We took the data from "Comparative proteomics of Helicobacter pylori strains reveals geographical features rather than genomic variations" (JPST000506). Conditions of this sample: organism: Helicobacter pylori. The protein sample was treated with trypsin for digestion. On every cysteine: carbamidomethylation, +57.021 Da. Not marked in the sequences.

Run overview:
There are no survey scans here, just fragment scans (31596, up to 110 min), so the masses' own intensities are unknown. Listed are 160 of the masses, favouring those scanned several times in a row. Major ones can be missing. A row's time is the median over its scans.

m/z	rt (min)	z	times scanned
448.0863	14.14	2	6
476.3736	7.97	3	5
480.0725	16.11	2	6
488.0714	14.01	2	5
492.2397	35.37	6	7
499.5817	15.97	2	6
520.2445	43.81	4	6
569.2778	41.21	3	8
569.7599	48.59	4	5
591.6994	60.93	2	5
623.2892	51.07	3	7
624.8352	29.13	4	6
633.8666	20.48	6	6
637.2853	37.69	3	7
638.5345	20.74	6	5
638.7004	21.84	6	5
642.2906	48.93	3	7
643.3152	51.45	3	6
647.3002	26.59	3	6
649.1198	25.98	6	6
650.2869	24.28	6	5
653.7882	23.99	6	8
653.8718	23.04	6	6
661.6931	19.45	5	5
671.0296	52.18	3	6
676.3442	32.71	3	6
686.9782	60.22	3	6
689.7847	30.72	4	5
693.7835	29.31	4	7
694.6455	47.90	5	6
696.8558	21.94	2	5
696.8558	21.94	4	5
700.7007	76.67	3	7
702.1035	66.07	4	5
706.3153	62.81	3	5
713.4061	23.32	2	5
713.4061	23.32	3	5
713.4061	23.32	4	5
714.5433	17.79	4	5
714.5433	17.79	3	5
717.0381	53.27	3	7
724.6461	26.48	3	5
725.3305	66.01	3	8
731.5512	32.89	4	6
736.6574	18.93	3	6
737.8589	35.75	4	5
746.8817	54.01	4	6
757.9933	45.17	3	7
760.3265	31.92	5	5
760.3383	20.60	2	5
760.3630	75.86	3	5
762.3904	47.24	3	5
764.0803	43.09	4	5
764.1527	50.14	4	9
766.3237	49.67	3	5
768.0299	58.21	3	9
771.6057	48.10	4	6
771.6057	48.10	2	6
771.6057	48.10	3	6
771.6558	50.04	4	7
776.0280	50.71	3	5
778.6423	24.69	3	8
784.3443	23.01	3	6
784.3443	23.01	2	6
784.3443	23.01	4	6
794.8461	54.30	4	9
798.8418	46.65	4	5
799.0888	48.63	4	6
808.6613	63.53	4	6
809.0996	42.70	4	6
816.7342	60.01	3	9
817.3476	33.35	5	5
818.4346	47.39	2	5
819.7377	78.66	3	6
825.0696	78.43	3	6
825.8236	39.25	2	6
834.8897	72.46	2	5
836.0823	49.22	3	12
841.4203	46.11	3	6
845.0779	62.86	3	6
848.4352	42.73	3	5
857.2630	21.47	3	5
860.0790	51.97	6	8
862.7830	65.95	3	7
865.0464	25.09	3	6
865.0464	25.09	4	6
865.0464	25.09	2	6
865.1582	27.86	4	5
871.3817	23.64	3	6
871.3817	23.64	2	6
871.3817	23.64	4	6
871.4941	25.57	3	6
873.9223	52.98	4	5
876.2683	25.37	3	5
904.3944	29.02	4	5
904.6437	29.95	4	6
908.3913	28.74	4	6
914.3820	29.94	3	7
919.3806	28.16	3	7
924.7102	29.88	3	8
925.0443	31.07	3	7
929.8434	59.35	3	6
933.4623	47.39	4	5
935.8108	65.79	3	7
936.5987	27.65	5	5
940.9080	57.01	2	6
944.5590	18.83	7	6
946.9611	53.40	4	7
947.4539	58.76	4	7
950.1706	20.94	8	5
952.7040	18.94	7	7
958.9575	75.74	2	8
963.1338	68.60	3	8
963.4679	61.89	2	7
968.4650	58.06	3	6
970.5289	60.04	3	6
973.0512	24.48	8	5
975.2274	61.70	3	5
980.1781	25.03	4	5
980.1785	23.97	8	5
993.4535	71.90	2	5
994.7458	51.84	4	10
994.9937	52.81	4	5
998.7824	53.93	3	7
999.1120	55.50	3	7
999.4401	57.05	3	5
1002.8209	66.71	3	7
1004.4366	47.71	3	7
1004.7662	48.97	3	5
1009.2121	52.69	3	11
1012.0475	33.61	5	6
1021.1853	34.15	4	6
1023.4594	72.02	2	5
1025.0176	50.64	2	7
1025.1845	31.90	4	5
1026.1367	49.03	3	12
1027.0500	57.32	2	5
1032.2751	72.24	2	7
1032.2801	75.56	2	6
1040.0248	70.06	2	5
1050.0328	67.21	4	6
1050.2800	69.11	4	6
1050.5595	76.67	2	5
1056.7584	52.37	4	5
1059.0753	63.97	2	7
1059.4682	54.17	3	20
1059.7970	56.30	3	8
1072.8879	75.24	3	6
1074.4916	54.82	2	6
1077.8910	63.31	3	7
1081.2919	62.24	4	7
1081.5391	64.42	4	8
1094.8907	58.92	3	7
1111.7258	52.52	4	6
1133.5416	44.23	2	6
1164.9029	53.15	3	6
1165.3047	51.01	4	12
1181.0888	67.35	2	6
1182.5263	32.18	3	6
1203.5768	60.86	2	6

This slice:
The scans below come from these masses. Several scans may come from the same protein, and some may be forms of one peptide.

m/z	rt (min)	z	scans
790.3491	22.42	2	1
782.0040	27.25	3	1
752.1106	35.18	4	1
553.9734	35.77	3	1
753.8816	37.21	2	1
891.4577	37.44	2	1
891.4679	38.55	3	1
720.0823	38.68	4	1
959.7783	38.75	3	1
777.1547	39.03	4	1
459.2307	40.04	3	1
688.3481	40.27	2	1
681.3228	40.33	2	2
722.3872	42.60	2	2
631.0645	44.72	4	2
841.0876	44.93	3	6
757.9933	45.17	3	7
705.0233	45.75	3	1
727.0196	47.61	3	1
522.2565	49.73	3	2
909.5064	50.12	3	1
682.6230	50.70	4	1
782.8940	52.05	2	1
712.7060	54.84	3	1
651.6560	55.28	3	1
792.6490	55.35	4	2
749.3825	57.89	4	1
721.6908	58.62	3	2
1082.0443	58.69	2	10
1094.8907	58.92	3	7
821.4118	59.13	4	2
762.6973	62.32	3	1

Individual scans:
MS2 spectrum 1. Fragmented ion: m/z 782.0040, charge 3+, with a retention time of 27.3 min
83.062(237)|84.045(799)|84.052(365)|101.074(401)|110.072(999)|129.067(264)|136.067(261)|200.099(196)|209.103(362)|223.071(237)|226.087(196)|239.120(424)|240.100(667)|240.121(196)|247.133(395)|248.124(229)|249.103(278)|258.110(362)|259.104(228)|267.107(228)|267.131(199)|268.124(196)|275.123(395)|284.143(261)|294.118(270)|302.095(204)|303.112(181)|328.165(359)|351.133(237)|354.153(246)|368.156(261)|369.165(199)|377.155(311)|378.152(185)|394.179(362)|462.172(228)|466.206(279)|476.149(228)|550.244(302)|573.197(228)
Interpreted peaks: nothing assigned
Match: none found

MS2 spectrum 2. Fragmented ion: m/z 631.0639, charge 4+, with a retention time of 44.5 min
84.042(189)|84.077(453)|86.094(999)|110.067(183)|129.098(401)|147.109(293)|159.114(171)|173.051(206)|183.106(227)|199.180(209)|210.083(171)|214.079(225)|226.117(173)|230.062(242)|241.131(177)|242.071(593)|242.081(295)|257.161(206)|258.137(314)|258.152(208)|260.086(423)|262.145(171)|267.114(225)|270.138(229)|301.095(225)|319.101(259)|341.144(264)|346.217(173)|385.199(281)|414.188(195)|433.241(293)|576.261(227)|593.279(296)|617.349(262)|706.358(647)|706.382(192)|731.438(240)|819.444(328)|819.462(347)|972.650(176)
Interpreted peaks: 147.109 y1, 593.279 y5, 706.382 y6, 819.462 y7, 173.051 b2, 260.086 b3, 129.098 y1-H2O, 576.261 y5-NH3, 242.081 b3-H2O, 341.144 b4-H2O, 258.137 internal-SGI, 301.095 internal-CSA-H2O, 319.101 internal-CSA, 84.077 immonium K-NH3, 86.094 immonium L/I
Match: DGSVTAGNSSGINDGASIVILCSAKK
Estimated confidence: about even, 60%
Alternatives: none in contention

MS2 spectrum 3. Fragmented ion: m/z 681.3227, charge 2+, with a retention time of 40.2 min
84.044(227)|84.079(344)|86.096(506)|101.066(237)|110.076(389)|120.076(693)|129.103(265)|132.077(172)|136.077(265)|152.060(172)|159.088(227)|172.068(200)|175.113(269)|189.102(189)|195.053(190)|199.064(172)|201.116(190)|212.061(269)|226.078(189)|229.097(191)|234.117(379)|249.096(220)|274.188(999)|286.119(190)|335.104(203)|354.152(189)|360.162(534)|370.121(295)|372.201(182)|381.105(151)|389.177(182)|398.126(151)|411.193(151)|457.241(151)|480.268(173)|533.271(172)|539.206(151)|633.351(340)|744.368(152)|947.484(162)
Interpreted peaks: 175.113 y1, 274.188 y2, 633.351 y5, 947.484 y7, 229.097 b2, 286.119 b3, 372.201 y3-NH3, 744.368 y6-NH3, 212.061 b2-NH3, 398.126 b4-NH3, 360.162 internal-PFD, 84.044 immonium E-H2O
Match: NNGEWQPFDVR
Estimated confidence: almost certain, 99%
Alternatives: none in contention

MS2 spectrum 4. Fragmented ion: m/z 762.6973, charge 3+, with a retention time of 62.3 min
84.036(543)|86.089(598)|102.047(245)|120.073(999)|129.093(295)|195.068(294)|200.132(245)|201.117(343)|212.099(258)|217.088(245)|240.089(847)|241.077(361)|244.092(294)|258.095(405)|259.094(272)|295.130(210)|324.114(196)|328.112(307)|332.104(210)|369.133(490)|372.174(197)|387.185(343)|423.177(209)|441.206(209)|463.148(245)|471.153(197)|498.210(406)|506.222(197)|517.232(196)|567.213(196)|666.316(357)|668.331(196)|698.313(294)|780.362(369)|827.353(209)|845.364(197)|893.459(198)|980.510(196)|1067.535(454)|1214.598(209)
Interpreted peaks: 666.316 y5, 780.362 y6, 893.459 y7, 980.510 y8, 1067.535 y9, 1214.598 y10, 845.364 b7, 387.185 y3-NH3, 241.077 b2-NH3, 369.133 b3-H2O, 498.210 b4-H2O, 698.313 b6-H2O, 827.353 b7-H2O
Match: EQEESLENIFSSLNDFQEK
Estimated confidence: highly likely, 90%
Alternatives: none in contention

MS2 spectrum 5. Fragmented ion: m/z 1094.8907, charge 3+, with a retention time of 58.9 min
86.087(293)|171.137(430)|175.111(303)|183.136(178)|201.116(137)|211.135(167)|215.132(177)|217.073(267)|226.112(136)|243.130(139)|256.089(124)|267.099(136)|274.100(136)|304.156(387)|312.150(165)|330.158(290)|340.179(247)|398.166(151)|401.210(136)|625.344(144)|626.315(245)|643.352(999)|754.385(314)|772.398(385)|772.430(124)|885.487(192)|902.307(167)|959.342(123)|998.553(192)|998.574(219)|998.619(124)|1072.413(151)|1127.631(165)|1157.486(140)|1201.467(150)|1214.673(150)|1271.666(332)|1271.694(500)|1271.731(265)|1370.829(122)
Interpreted peaks: 304.156 y2, 643.352 y5, 772.398 y6, 885.487 y7, 998.553 y8, 1127.631 y9, 1214.673 y10, 1271.666 y11, 401.210 b4, 1157.486 b11, 625.344 y5-H2O, 626.315 y5-NH3, 754.385 y6-H2O
Match: VVSDDCGTHEGIEITDIAVGSELIEPLEER
Estimated confidence: highly likely, 85%
Alternatives: none in contention

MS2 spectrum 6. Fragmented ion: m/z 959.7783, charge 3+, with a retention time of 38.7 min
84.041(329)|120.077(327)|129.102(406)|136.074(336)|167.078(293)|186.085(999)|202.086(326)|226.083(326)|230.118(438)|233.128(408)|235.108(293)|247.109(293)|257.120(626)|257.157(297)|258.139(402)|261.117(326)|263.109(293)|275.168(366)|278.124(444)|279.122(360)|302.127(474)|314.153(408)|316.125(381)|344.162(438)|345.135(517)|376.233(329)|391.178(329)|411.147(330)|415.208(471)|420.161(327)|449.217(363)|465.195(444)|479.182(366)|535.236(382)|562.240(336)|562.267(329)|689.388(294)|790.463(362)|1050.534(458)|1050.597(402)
Interpreted peaks: 275.168 y2, 689.388 y6, 1050.534 y9, 186.085 b2, 257.120 b3, 129.102 y1-H2O, 257.157 y2-H2O, 258.139 y2-NH3, 302.127 internal-TAE, 316.125 internal-NNS, 345.135 internal-TQD, 415.208 internal-TAEI, 465.195 internal-YTAE, 562.240 internal-PYTAE, 84.041 immonium E-H2O, 120.077 immonium F, 136.074 immonium Y
Match: ANAQNYTTQDFEENNSPYTAEITQK
Estimated confidence: highly likely, 90%
Alternatives: none in contention

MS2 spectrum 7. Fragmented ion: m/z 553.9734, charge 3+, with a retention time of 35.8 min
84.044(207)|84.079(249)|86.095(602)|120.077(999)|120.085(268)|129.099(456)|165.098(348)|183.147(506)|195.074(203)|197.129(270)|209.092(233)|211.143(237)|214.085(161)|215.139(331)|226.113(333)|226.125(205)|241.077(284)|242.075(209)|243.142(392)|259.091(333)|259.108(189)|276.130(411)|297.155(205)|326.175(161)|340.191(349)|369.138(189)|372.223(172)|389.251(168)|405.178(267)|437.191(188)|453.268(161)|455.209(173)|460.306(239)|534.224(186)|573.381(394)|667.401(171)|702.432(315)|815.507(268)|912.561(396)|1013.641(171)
Interpreted peaks: 389.251 y3, 460.306 y4, 573.381 y5, 702.432 y6, 815.507 y7, 912.561 y8, 1013.641 y9, 276.130 b2, 405.178 b3, 534.224 b4, 372.223 y3-NH3, 259.108 b2-NH3, 120.077 a1, 340.191 internal-PIE, 84.044 immonium E-H2O, 84.079 immonium K-NH3, 86.095 immonium L/I, 120.085 immonium F
Match: FQEEITPIEIANKK
Estimated confidence: almost certain, 99%
Alternatives: none in contention

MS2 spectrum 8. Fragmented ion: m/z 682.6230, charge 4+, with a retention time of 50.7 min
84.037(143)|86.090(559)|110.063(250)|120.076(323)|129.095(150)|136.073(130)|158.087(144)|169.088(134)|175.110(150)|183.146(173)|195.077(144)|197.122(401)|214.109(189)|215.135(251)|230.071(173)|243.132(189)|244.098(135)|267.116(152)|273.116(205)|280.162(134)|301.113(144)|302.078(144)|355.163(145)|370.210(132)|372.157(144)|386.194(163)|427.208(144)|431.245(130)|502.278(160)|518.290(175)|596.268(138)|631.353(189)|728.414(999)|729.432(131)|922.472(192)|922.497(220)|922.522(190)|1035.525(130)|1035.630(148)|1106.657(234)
Interpreted peaks: 631.353 y7, 728.414 y8, 922.497 y10, 518.290 y11 2+, 243.132 b2, 158.087 y1-NH3, 215.135 a2, 273.116 internal-GASG, 301.113 internal-N[+0.9840]GGA
Match: ELEINPSIVNVN[+0.9840]GGAIAIGHPIGASGAR
Estimated confidence: less likely, 25%
Alternatives: ELEINPSIVNVNGGAIAIGHPIGASGAR picked at isotope +1 [less likely, 5%]; ELEIN[+0.9840]PSIVNVNGGAIAIGHPIGASGAR [less likely, 5%]; ELEINPSIVN[+0.9840]VNGGAIAIGHPIGASGAR [less likely, 5%]

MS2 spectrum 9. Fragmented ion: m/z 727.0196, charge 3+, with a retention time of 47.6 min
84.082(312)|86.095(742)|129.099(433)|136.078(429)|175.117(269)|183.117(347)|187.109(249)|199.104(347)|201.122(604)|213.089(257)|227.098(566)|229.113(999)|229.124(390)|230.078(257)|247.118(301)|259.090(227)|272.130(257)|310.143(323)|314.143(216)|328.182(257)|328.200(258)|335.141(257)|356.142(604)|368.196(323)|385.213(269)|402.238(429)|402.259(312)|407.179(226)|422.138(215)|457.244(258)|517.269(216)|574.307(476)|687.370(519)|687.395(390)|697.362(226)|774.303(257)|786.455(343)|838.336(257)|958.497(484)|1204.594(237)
Interpreted peaks: 175.117 y1, 402.238 y3, 517.269 y4, 574.307 y5, 687.370 y6, 786.455 y7, 958.497 y9, 229.113 b2, 328.182 b3, 457.244 b4, 272.130 y2-NH3, 385.213 y3-NH3, 1204.594 y11-CH4SO, 201.122 a2, 199.104 internal-PE-CO, 227.098 internal-PE, 259.090 internal-EE, 356.142 internal-PEE, 86.095 immonium L/I, 136.078 immonium Y
Match: VEVEVPEEYM[+15.9949]GDVIGDLNR
Estimated confidence: almost certain, 99%
Alternatives: none in contention

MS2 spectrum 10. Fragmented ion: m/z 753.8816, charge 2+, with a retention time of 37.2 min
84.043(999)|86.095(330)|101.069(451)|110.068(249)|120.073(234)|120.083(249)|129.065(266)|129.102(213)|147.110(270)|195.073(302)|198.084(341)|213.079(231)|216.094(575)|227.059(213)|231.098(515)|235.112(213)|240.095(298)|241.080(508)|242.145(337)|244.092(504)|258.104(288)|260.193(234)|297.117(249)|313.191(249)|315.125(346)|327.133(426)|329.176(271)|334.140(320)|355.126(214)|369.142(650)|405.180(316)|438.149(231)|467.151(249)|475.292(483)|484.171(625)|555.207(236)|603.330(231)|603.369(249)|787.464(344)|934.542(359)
Interpreted peaks: 147.110 y1, 260.193 y2, 475.292 y4, 603.330 y5, 787.464 y7, 934.542 y8, 129.102 y1-H2O, 241.080 b2-H2O, 369.142 b3-H2O, 484.171 b4-H2O, 555.207 b5-H2O, 231.098 a2, 315.125 internal-QDA, 329.176 internal-LQS, 334.140 internal-DAF, 405.180 internal-DAFA, 84.043 immonium E-H2O, 86.095 immonium L/I, 101.069 immonium Q, 120.083 immonium F
Match: EEQDAFALQSQLK
Estimated confidence: almost certain, 98%
Alternatives: none in contention

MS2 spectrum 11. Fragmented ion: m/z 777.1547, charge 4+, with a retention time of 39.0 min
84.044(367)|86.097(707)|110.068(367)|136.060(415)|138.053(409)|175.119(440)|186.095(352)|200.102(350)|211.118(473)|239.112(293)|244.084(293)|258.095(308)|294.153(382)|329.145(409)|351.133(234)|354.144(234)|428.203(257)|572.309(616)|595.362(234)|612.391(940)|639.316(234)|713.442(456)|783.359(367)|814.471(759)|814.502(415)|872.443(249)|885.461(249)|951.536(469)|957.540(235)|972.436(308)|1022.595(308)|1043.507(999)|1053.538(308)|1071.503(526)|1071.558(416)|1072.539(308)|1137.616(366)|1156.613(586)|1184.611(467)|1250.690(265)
Interpreted peaks: 175.119 y1, 612.391 y5, 713.442 y6, 814.471 y7, 951.536 y8, 1022.595 y9, 1137.616 y10, 1250.690 y11, 1053.538 y19 2+, 200.102 b2, 329.145 b3, 428.203 b4, 1071.503 b10, 1184.611 b11, 595.362 y5-NH3, 1043.507 a10, 211.118 internal-HT-CO, 239.112 internal-HT, 84.044 immonium E-H2O, 86.097 immonium L/I
Match: AQEVAREESAIQQENATIDAHTTPLINR
Estimated confidence: almost certain, 99%
Alternatives: none in contention

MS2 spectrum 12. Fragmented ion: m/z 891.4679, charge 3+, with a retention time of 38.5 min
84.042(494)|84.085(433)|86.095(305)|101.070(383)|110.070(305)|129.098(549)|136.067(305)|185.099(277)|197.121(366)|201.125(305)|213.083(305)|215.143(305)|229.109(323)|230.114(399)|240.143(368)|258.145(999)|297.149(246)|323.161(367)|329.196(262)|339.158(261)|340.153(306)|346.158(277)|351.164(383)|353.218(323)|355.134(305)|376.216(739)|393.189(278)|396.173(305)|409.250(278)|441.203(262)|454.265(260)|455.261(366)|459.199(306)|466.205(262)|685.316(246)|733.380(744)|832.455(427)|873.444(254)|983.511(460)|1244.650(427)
Interpreted peaks: 376.216 y3, 733.380 y6, 832.455 y7, 1244.650 y11, 258.145 b2, 873.444 b8, 240.143 b2-H2O, 454.265 b4-H2O, 455.261 b4-NH3, 983.511 b10-H2O, 84.042 immonium E-H2O, 86.095 immonium L/I, 101.070 immonium Q
Match: KETISAQN[+0.9840]GAQGQLNGLQVEDLTQK picked at isotope +1
Estimated confidence: more likely than not, 80%
Alternatives: none in contention

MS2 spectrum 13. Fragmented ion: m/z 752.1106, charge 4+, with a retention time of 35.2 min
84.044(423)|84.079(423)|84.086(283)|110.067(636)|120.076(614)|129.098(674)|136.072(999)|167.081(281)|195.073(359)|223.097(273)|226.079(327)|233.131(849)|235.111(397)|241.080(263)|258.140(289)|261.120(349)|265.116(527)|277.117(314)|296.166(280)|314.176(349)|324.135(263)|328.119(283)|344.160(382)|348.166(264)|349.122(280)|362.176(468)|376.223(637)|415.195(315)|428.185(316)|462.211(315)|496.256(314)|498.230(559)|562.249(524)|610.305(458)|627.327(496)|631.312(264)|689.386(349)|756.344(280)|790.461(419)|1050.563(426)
Interpreted peaks: 376.223 y3, 689.386 y6, 790.461 y7, 1050.563 y9, 314.176 b3, 627.327 b6, 756.344 b13 2+, 258.140 y2-NH3, 296.166 b3-H2O, 496.256 b5-NH3, 610.305 b6-NH3, 344.160 internal-PYT-H2O, 362.176 internal-PYT, 562.249 internal-PYTAE, 84.044 immonium E-H2O
Match: KANAQNYTTQDFEENNSPYTAEITQK
Estimated confidence: highly likely, 90%
Alternatives: none in contention

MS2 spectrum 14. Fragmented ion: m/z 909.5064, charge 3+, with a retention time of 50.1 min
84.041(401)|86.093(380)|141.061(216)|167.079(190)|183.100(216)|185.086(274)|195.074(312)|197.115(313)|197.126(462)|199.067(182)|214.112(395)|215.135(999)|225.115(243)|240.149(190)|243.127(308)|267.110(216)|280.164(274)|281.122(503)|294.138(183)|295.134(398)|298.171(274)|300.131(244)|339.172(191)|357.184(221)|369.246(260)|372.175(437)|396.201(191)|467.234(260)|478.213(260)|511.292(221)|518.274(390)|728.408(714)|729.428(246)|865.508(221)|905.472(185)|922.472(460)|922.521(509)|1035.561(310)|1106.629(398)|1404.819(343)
Interpreted peaks: 518.274 y6, 728.408 y8, 922.472 y10, 1035.561 y11, 1106.629 y12, 1404.819 y16, 243.127 b2, 372.175 b3, 905.472 y10-NH3, 225.115 b2-H2O, 467.234 b4-H2O, 215.135 a2, 280.164 internal-PSI-H2O, 298.171 internal-PSI, 300.131 internal-NGGA, 369.246 internal-AIAI, 511.292 internal-PSIVN, 84.041 immonium E-H2O
Match: ELEINPSIVNVNGGAIAIGHPIGASGAR
Estimated confidence: highly likely, 90%
Alternatives: none in contention

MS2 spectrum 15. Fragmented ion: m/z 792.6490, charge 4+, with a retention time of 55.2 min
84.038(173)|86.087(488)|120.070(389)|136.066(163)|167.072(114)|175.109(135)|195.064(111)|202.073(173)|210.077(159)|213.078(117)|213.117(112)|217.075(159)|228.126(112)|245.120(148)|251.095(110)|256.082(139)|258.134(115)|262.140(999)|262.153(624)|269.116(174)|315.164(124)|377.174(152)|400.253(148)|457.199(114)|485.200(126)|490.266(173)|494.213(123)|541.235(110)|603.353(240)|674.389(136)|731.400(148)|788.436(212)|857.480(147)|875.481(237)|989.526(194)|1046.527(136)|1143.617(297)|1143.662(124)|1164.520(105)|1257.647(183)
Interpreted peaks: 262.153 y2, 377.174 y3, 490.266 y4, 603.353 y5, 674.389 y6, 731.400 y7, 788.436 y8, 875.481 y9, 989.526 y10, 1046.527 y11, 1143.617 y12, 1257.647 y13, 315.164 b4, 245.120 y2-NH3, 857.480 y9-H2O, 1164.520 b11-H2O
Match: SGIGINSYENFIQTDASINPGNSGGALIDSR
Estimated confidence: highly likely, 90%
Alternatives: none in contention

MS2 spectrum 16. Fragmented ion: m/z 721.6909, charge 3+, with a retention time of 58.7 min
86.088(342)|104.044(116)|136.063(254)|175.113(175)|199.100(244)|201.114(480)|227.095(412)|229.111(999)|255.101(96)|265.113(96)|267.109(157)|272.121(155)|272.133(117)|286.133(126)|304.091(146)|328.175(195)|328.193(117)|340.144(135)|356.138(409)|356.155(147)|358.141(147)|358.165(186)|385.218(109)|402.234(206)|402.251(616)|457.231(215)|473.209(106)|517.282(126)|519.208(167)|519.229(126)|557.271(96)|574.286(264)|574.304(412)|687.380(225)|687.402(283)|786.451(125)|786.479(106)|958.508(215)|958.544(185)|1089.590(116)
Compared with scan 9, this peptide measures about 15.99 Da lighter. Recurring here: scan 9's b2, y1, y4, y6, y7 and y9.
Interpreted peaks: 175.113 y1, 402.251 y3, 517.282 y4, 574.286 y5, 687.380 y6, 786.451 y7, 958.508 y9, 229.111 b2, 328.193 b3, 457.231 b4, 272.133 y2-NH3, 385.218 y3-NH3, 557.271 y5-NH3, 272.121 internal-GDV, 358.165 internal-EVE, 519.208 internal-PEEY
Match: VEVEVPEEYMGDVIGDLNR
Estimated confidence: almost certain, 99%
Alternatives: none in contention

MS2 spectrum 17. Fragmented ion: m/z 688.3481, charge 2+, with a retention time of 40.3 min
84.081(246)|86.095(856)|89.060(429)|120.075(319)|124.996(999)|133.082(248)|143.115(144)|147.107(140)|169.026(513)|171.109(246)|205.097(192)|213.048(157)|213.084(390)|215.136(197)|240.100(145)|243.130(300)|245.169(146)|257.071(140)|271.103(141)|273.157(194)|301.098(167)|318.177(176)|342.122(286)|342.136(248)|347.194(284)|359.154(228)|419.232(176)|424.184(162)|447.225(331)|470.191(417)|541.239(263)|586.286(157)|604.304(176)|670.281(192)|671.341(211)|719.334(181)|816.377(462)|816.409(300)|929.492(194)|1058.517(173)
Interpreted peaks: 347.194 y3, 604.304 y5, 719.334 y6, 816.377 y7, 929.492 y8, 1058.517 y9, 586.286 y10 2+, 205.097 b2, 318.177 b3, 447.225 b4, 419.232 a4, 342.136 internal-PDE, 470.191 internal-PDEQ, 84.081 immonium K-NH3, 86.095 immonium L/I
Match: FGIEIPDEQAEK
Estimated confidence: almost certain, 99%
Alternatives: none in contention

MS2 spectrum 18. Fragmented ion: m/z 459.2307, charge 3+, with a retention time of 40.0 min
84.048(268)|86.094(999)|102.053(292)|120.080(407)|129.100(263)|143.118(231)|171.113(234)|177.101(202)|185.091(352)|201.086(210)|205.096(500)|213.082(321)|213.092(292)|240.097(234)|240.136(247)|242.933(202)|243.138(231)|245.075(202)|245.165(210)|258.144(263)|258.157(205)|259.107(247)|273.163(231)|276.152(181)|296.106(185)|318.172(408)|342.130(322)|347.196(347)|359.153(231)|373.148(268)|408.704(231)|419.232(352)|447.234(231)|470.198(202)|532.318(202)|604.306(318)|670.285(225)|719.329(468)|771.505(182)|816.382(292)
The same neutral mass as scan 17, at another charge and at about the same time. Shared peaks include that scan's b2, b3, b4, y3, y5, y6 and y7.
Interpreted peaks: 276.152 y2, 347.196 y3, 604.306 y5, 719.329 y6, 816.382 y7, 408.704 y7 2+, 205.096 b2, 318.172 b3, 447.234 b4, 129.100 y1-H2O, 258.144 y2-H2O, 177.101 a2, 419.232 a4, 143.118 internal-GI-CO, 171.113 internal-GI, 185.091 internal-PD-CO, 201.086 internal-AE, 213.092 internal-PD, 243.138 internal-IE, 245.075 internal-DE, 342.130 internal-PDE, 470.198 internal-PDEQ, 670.285 internal-PDEQAE, 84.048 immonium E-H2O, 86.094 immonium L/I, 120.080 immonium F
Match: FGIEIPDEQAEK
Estimated confidence: almost certain, 99%
Alternatives: none in contention

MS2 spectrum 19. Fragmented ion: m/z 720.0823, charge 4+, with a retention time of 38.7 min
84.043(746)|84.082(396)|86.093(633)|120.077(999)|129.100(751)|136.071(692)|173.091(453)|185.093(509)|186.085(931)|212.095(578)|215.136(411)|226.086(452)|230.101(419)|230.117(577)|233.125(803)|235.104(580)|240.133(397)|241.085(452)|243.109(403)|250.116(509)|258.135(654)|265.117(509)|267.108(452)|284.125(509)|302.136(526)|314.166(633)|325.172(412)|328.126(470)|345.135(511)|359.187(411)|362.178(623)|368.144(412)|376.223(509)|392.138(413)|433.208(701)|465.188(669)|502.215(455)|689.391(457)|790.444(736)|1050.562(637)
Interpreted peaks: 376.223 y3, 689.391 y6, 790.444 y7, 1050.562 y9, 243.109 b3, 226.086 b3-NH3, 84.043 immonium E-H2O, 84.082 immonium K-NH3
Match: GNAQNYNTQDFEENNSPYTAEITQK picked at isotope +1
Estimated confidence: less likely, 35%
Alternatives: ANAQNYTTQDFEENNSPYTAEITQK [less likely, 25%]
The evidence is split between these peptides.

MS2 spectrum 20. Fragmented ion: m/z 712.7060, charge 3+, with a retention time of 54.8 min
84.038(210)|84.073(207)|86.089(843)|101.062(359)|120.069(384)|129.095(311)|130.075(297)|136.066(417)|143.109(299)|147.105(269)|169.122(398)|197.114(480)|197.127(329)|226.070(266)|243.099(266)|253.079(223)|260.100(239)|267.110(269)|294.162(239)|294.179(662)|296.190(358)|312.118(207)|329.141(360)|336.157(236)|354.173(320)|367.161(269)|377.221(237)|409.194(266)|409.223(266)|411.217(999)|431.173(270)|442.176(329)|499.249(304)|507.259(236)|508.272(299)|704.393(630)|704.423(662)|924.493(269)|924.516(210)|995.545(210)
Interpreted peaks: 294.179 y2, 508.272 y4, 704.393 y6, 924.493 y8, 499.249 b5
Match: GIQEAMQNGVLAGYPVVDFK
Estimated confidence: highly likely, 90%
Alternatives: none in contention

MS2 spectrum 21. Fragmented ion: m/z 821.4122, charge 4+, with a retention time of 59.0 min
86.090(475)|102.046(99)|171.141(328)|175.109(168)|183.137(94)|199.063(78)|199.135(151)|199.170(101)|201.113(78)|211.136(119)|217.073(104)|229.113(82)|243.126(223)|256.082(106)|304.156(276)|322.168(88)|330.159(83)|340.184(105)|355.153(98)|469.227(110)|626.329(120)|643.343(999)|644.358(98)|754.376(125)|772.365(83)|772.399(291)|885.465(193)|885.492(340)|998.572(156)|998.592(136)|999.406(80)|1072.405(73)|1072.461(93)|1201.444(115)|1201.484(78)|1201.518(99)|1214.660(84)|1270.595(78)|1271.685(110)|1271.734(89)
The same neutral mass as scan 5, at another charge and at about the same time. Shared peaks include scan 5's y2, y5, y6, y8, y10 and y11.
Interpreted peaks: 304.156 y2, 643.343 y5, 322.168 y5 2+, 772.399 y6, 885.465 y7, 998.572 y8, 1214.660 y10, 1271.685 y11, 1270.595 b12, 626.329 y5-NH3, 754.376 y6-H2O, 644.358 y5 isotope
Match: VVSDDCGTHEGIEITDIAVGSELIEPLEER
Estimated confidence: about even, 60%
Alternatives: none in contention

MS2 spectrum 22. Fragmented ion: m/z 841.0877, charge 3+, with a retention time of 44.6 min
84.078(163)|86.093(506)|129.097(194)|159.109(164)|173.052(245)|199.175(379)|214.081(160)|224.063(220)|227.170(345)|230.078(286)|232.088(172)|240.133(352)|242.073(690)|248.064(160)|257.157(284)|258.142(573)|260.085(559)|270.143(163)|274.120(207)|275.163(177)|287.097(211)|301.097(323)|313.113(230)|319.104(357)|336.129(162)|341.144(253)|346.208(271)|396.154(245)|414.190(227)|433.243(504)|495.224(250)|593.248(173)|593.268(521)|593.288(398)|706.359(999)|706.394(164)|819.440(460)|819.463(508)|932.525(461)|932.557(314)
Interpreted peaks: 593.288 y5, 706.394 y6, 819.463 y7, 173.052 b2, 260.085 b3, 242.073 b3-H2O, 341.144 b4-H2O, 232.088 a3, 240.133 internal-SGI-H2O, 258.142 internal-SGI, 287.097 internal-NDG, 301.097 internal-CSA-H2O, 319.104 internal-CSA, 84.078 immonium K-NH3, 86.093 immonium L/I
Match: DGSVTAGNSSGINDGASIVILCSAKK
Estimated confidence: about even, 60%
Alternatives: none in contention

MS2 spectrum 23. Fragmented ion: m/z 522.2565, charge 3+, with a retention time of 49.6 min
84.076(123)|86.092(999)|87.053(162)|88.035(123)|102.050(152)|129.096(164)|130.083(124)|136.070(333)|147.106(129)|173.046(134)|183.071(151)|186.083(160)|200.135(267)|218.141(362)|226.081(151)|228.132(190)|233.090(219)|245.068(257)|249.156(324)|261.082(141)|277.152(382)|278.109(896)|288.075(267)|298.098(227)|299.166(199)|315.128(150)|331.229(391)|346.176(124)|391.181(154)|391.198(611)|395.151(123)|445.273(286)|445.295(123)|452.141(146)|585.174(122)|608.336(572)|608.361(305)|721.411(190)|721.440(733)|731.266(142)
Interpreted peaks: 147.106 y1, 218.141 y2, 331.229 y3, 445.273 y4, 608.336 y5, 721.411 y6, 288.075 b3, 731.266 b7, 130.083 y1-NH3, 200.135 y2-H2O, 585.174 b6-NH3, 88.035 a1, 299.166 internal-NLA, 315.128 internal-EAN, 391.198 internal-IYN, 87.053 immonium N
Match: DGDEANEIIYNLAK
Estimated confidence: almost certain, 99%
Alternatives: none in contention

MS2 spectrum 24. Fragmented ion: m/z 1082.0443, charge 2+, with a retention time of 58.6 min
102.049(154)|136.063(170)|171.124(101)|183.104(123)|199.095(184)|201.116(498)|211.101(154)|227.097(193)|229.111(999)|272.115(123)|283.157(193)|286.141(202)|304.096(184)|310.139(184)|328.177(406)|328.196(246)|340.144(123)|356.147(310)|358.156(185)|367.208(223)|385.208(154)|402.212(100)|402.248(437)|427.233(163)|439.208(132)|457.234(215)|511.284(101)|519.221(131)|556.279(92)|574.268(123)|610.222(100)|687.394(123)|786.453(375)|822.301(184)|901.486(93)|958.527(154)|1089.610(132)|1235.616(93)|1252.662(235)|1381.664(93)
Same neutral mass as scan 16, in a different charge state and at about the same time. Recurring here: scan 16's b2, b3, b4, y3, y6, y7 and y9.
Interpreted peaks: 402.248 y3, 687.394 y6, 786.453 y7, 901.486 y8, 958.527 y9, 1252.662 y11, 1381.664 y12, 229.111 b2, 328.196 b3, 457.234 b4, 556.279 b5, 385.208 y3-NH3, 1235.616 y11-NH3, 211.101 b2-H2O, 439.208 b4-H2O, 201.116 a2, 286.141 internal-IGD, 304.096 internal-MGD, 356.147 internal-PEE, 519.221 internal-PEEY
Match: VEVEVPEEYMGDVIGDLNR
Estimated confidence: almost certain, 99%
Alternatives: none in contention

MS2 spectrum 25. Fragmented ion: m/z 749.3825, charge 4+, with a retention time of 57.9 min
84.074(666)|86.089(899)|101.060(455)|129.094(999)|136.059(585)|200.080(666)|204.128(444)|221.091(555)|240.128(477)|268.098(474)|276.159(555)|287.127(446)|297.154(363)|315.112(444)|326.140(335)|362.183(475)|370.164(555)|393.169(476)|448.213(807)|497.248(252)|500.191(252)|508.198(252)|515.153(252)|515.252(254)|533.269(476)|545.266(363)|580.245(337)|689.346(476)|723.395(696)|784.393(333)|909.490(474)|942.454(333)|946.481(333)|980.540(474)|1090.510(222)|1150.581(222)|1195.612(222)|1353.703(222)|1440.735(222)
Interpreted peaks: 204.128 y2, 448.213 y4, 723.395 y6, 362.183 y6 2+, 909.490 y8, 980.540 y9, 1195.612 y11, 1353.703 y13, 1440.735 y14, 221.091 b2, 1090.510 y10-H2O, 689.346 b7-H2O, 946.481 b10-H2O
Match: YGVSAQTIGSVVSSAFSGTSQASVFKEDGK
Estimated confidence: highly likely, 90%
Alternatives: none in contention

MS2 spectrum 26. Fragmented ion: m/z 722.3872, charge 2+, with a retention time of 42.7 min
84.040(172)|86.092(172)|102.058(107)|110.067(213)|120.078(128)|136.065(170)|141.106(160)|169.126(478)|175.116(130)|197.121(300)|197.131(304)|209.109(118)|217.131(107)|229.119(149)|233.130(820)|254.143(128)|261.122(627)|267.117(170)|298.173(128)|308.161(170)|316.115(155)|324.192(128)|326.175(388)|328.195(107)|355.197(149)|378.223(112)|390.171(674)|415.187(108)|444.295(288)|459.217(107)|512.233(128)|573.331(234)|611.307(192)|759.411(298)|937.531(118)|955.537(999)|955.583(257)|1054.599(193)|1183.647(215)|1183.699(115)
Interpreted peaks: 175.116 y1, 444.295 y4, 573.331 y5, 759.411 y7, 955.537 y9, 1054.599 y10, 1183.647 y11, 261.122 b2, 390.171 b3, 328.195 y3-NH3, 937.531 y9-H2O, 197.131 b2-CH4SO, 326.175 b3-CH4SO, 233.130 a2, 229.119 internal-EV, 316.115 internal-GEE, 415.187 internal-VGEE, 512.233 internal-PVGEE, 611.307 internal-PVGEEV, 102.058 immonium E
Match: M[+15.9949]IEVPVGEEVLGR
Estimated confidence: almost certain, 99%
Alternatives: none in contention

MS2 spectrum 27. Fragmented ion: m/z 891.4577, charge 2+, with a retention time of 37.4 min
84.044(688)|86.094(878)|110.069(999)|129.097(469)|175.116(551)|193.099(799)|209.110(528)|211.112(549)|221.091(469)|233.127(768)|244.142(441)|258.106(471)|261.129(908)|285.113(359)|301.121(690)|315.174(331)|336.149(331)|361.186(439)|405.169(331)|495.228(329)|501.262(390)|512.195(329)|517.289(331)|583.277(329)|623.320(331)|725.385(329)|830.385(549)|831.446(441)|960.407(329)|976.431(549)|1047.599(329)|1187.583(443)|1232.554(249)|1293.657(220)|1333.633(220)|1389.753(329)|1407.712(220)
Interpreted peaks: 175.116 y1, 361.186 y3, 517.289 y4, 976.431 y8, 221.091 b2, 830.385 y7-NH3, 1333.633 y11-H2O, 193.099 a2, 84.044 immonium E-H2O, 86.094 immonium L/I
Match: GYIPYVIENTDRGER
Estimated confidence: highly likely, 90%
Alternatives: none in contention

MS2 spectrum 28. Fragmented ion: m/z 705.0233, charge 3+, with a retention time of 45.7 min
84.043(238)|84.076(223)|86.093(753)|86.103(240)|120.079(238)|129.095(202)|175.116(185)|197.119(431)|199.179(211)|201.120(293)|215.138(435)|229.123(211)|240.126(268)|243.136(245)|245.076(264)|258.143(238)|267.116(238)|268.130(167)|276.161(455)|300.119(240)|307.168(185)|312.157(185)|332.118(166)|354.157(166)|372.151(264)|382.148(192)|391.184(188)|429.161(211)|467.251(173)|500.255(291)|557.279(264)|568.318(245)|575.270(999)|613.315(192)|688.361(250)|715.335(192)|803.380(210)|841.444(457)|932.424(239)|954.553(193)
Interpreted peaks: 276.161 y2, 391.184 y3, 575.270 y5, 688.361 y6, 803.380 y7, 932.424 y8, 243.136 b2, 500.255 b4, 613.315 b5, 307.168 b5 2+, 841.444 b7, 954.553 b8, 258.143 y2-H2O, 300.119 internal-PSD, 372.151 internal-NEQ, 429.161 internal-PSDE, 84.043 immonium E-H2O
Match: KNEQIIDLNLEDLPSDEK
Estimated confidence: almost certain, 99%
Alternatives: none in contention

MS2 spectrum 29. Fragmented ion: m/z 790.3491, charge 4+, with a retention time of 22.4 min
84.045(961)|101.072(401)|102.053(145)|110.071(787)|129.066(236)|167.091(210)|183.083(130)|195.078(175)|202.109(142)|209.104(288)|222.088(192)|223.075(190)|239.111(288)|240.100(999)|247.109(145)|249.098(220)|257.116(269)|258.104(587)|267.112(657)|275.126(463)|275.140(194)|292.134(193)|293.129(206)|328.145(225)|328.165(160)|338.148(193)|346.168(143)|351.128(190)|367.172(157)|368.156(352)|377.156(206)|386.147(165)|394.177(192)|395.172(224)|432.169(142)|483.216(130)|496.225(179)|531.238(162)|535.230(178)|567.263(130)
Interpreted peaks: nothing assigned
Match: unassigned

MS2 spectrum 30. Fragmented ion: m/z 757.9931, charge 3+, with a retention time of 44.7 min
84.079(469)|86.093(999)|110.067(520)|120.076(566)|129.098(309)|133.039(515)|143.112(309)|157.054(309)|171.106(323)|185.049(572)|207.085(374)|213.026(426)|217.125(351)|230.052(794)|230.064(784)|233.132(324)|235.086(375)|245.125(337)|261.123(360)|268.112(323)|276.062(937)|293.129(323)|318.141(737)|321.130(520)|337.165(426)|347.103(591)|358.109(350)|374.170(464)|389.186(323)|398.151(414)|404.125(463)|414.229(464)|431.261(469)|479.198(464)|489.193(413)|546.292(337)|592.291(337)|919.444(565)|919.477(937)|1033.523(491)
Interpreted peaks: 431.261 y4, 546.292 y5, 919.444 y8, 1033.523 y9, 276.062 b2, 347.103 b3, 404.125 b4, 414.229 y4-NH3, 133.039 a1, 374.170 internal-PFE, 389.186 internal-AGIM[+15.9949], 489.193 internal-PFED, 84.079 immonium K-NH3
Match: CDAGIM[+15.9949]IS[+79.9663]ASHNPFEDNGIK
Estimated confidence: about even, 45%
Alternatives: CDAGIM[+15.9949]ISAS[+79.9663]HNPFEDNGIK [about even, 40%]
Too few site-determining ions to place the modification firmly.

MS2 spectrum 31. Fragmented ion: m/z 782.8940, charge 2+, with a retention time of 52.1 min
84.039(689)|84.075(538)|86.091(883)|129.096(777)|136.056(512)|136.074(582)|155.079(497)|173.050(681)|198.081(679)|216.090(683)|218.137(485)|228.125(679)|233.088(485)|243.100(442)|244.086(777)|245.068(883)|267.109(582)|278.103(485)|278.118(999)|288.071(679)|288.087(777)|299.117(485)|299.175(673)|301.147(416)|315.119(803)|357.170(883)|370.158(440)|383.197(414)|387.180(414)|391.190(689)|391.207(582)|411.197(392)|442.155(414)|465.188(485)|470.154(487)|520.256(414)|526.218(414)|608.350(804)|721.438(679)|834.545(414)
Interpreted peaks: 608.350 y5, 721.438 y6, 173.050 b2, 288.087 b3, 470.154 b5-H2O, 136.074 immonium Y
Match: DGDEANEIIYNLAK
Estimated confidence: highly likely, 90%
Alternatives: none in contention

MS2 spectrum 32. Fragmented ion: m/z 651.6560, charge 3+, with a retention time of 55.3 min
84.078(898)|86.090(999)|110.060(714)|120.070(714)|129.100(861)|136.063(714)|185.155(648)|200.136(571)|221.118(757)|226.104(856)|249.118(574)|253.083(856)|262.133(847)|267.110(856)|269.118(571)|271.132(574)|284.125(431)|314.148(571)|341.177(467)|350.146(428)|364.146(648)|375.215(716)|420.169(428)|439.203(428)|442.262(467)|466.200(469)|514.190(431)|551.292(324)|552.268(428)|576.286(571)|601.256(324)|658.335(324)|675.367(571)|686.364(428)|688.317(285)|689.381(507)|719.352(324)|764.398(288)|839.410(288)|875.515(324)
Interpreted peaks: 262.133 y2, 375.215 y3, 576.286 y5, 675.367 y6, 271.132 b3, 129.100 y1-H2O, 658.335 y6-NH3, 84.078 immonium K-NH3
Match: GNVNATFDMQSLVSNLDK
Estimated confidence: highly likely, 90%
Alternatives: none in contention

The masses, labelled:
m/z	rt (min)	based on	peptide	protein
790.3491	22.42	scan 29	no label	-
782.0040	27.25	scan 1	no label	-
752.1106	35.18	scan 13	KANAQNYTTQDFEENNSPYTAEITQK	Peptidylprolyl isomerase (A0A1Q9J8C7)
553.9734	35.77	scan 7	FQEEITPIEIANKK	Acetyl-CoA C-acetyltransferase (A0ABD7CD11)
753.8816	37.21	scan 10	EEQDAFALQSQLK	Acetyl-CoA C-acetyltransferase (A0ABD7CD11)
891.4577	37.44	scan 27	GYIPYVIENTDRGER	clpP
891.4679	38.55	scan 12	KETISAQN[+0.9840]GAQGQLNGLQVEDLTQK picked at isotope +1 (uncertain)	htrA, if the peptide is right
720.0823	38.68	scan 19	GNAQNYNTQDFEENNSPYTAEITQK picked at isotope +1 (only a guess)	-
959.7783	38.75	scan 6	ANAQNYTTQDFEENNSPYTAEITQK	Peptidylprolyl isomerase (A0A1Q9J8C7)
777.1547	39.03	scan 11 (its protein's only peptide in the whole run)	AQEVAREESAIQQENATIDAHTTPLINR	Uncharacterized protein (A0A0L6D6U5) (rests on one peptide)
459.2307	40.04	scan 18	FGIEIPDEQAEK	acpP
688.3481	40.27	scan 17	FGIEIPDEQAEK	acpP
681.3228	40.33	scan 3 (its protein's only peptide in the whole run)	NNGEWQPFDVR	cag alpha (rests on one peptide)
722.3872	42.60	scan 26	M[+15.9949]IEVPVGEEVLGR	atpD
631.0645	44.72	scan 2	DGSVTAGNSSGINDGASIVILCSAKK (uncertain)	a variant or close relative of Acetyl-CoA C-acetyltransferase (A0ABD7CD11), if the peptide is right
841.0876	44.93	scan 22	DGSVTAGNSSGINDGASIVILCSAKK (uncertain)	a variant or close relative of Acetyl-CoA C-acetyltransferase (A0ABD7CD11), if the peptide is right
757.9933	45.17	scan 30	CDAGIM[+15.9949]IS[+79.9663]ASHNPFEDNGIK (site uncertain)	glmM
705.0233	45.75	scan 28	KNEQIIDLNLEDLPSDEK	TonB C-terminal domain-containing protein (A0AAE7TRK9)
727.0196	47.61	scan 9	VEVEVPEEYM[+15.9949]GDVIGDLNR	fusA
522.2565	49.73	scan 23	DGDEANEIIYNLAK	Iron-sulfur cluster-binding protein (A0A438W3E0)
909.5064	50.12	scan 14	ELEINPSIVNVNGGAIAIGHPIGASGAR	a variant or close relative of Acetyl-CoA C-acetyltransferase (A0ABD7CD11)
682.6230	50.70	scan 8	ELEINPSIVNVN[+0.9840]GGAIAIGHPIGASGAR (only a guess)	a variant or close relative of Acetyl-CoA C-acetyltransferase (A0ABD7CD11), if the peptide is right
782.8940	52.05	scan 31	DGDEANEIIYNLAK	Iron-sulfur cluster-binding protein (A0A438W3E0)
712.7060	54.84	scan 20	GIQEAMQNGVLAGYPVVDFK	fusA
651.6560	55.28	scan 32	GNVNATFDMQSLVSNLDK	a variant or close relative of omp25
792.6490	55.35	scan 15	SGIGINSYENFIQTDASINPGNSGGALIDSR	htrA
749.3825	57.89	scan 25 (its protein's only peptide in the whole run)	YGVSAQTIGSVVSSAFSGTSQASVFKEDGK	hefC (rests on one peptide)
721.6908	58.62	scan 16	VEVEVPEEYMGDVIGDLNR	fusA
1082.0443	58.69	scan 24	VEVEVPEEYMGDVIGDLNR	fusA
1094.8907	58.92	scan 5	VVSDDCGTHEGIEITDIAVGSELIEPLEER	rpoBC
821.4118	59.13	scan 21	VVSDDCGTHEGIEITDIAVGSELIEPLEER (uncertain)	rpoBC, if the peptide is right
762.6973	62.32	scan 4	EQEESLENIFSSLNDFQEK	TonB C-terminal domain-containing protein (A0AAE7TRK9)

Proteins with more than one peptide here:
- Scans 4 and 28: 2 peptides of TonB C-terminal domain-containing protein (HG562_05480, A0AAE7TRK9). These scans cover residues 44-61 and 91-109 of its 269 residues.
- Scans 6 and 13: 2 peptides of Peptidylprolyl isomerase (BIZ48_06190, A0A1Q9J8C7). These scans cover residues 296-321 of its 487 residues.
- Scans 7, 10 and 14: 3 peptides of Acetyl-CoA C-acetyltransferase (HGK51_03365, A0ABD7CD11) or of its close relatives. Scans 2, 8 and 22 may belong here too.
- Scans 9, 16, 20 and 24: 2 peptides of Elongation factor G (fusA, P56002). These scans cover residues 544-563 and 607-625 of its 692 residues.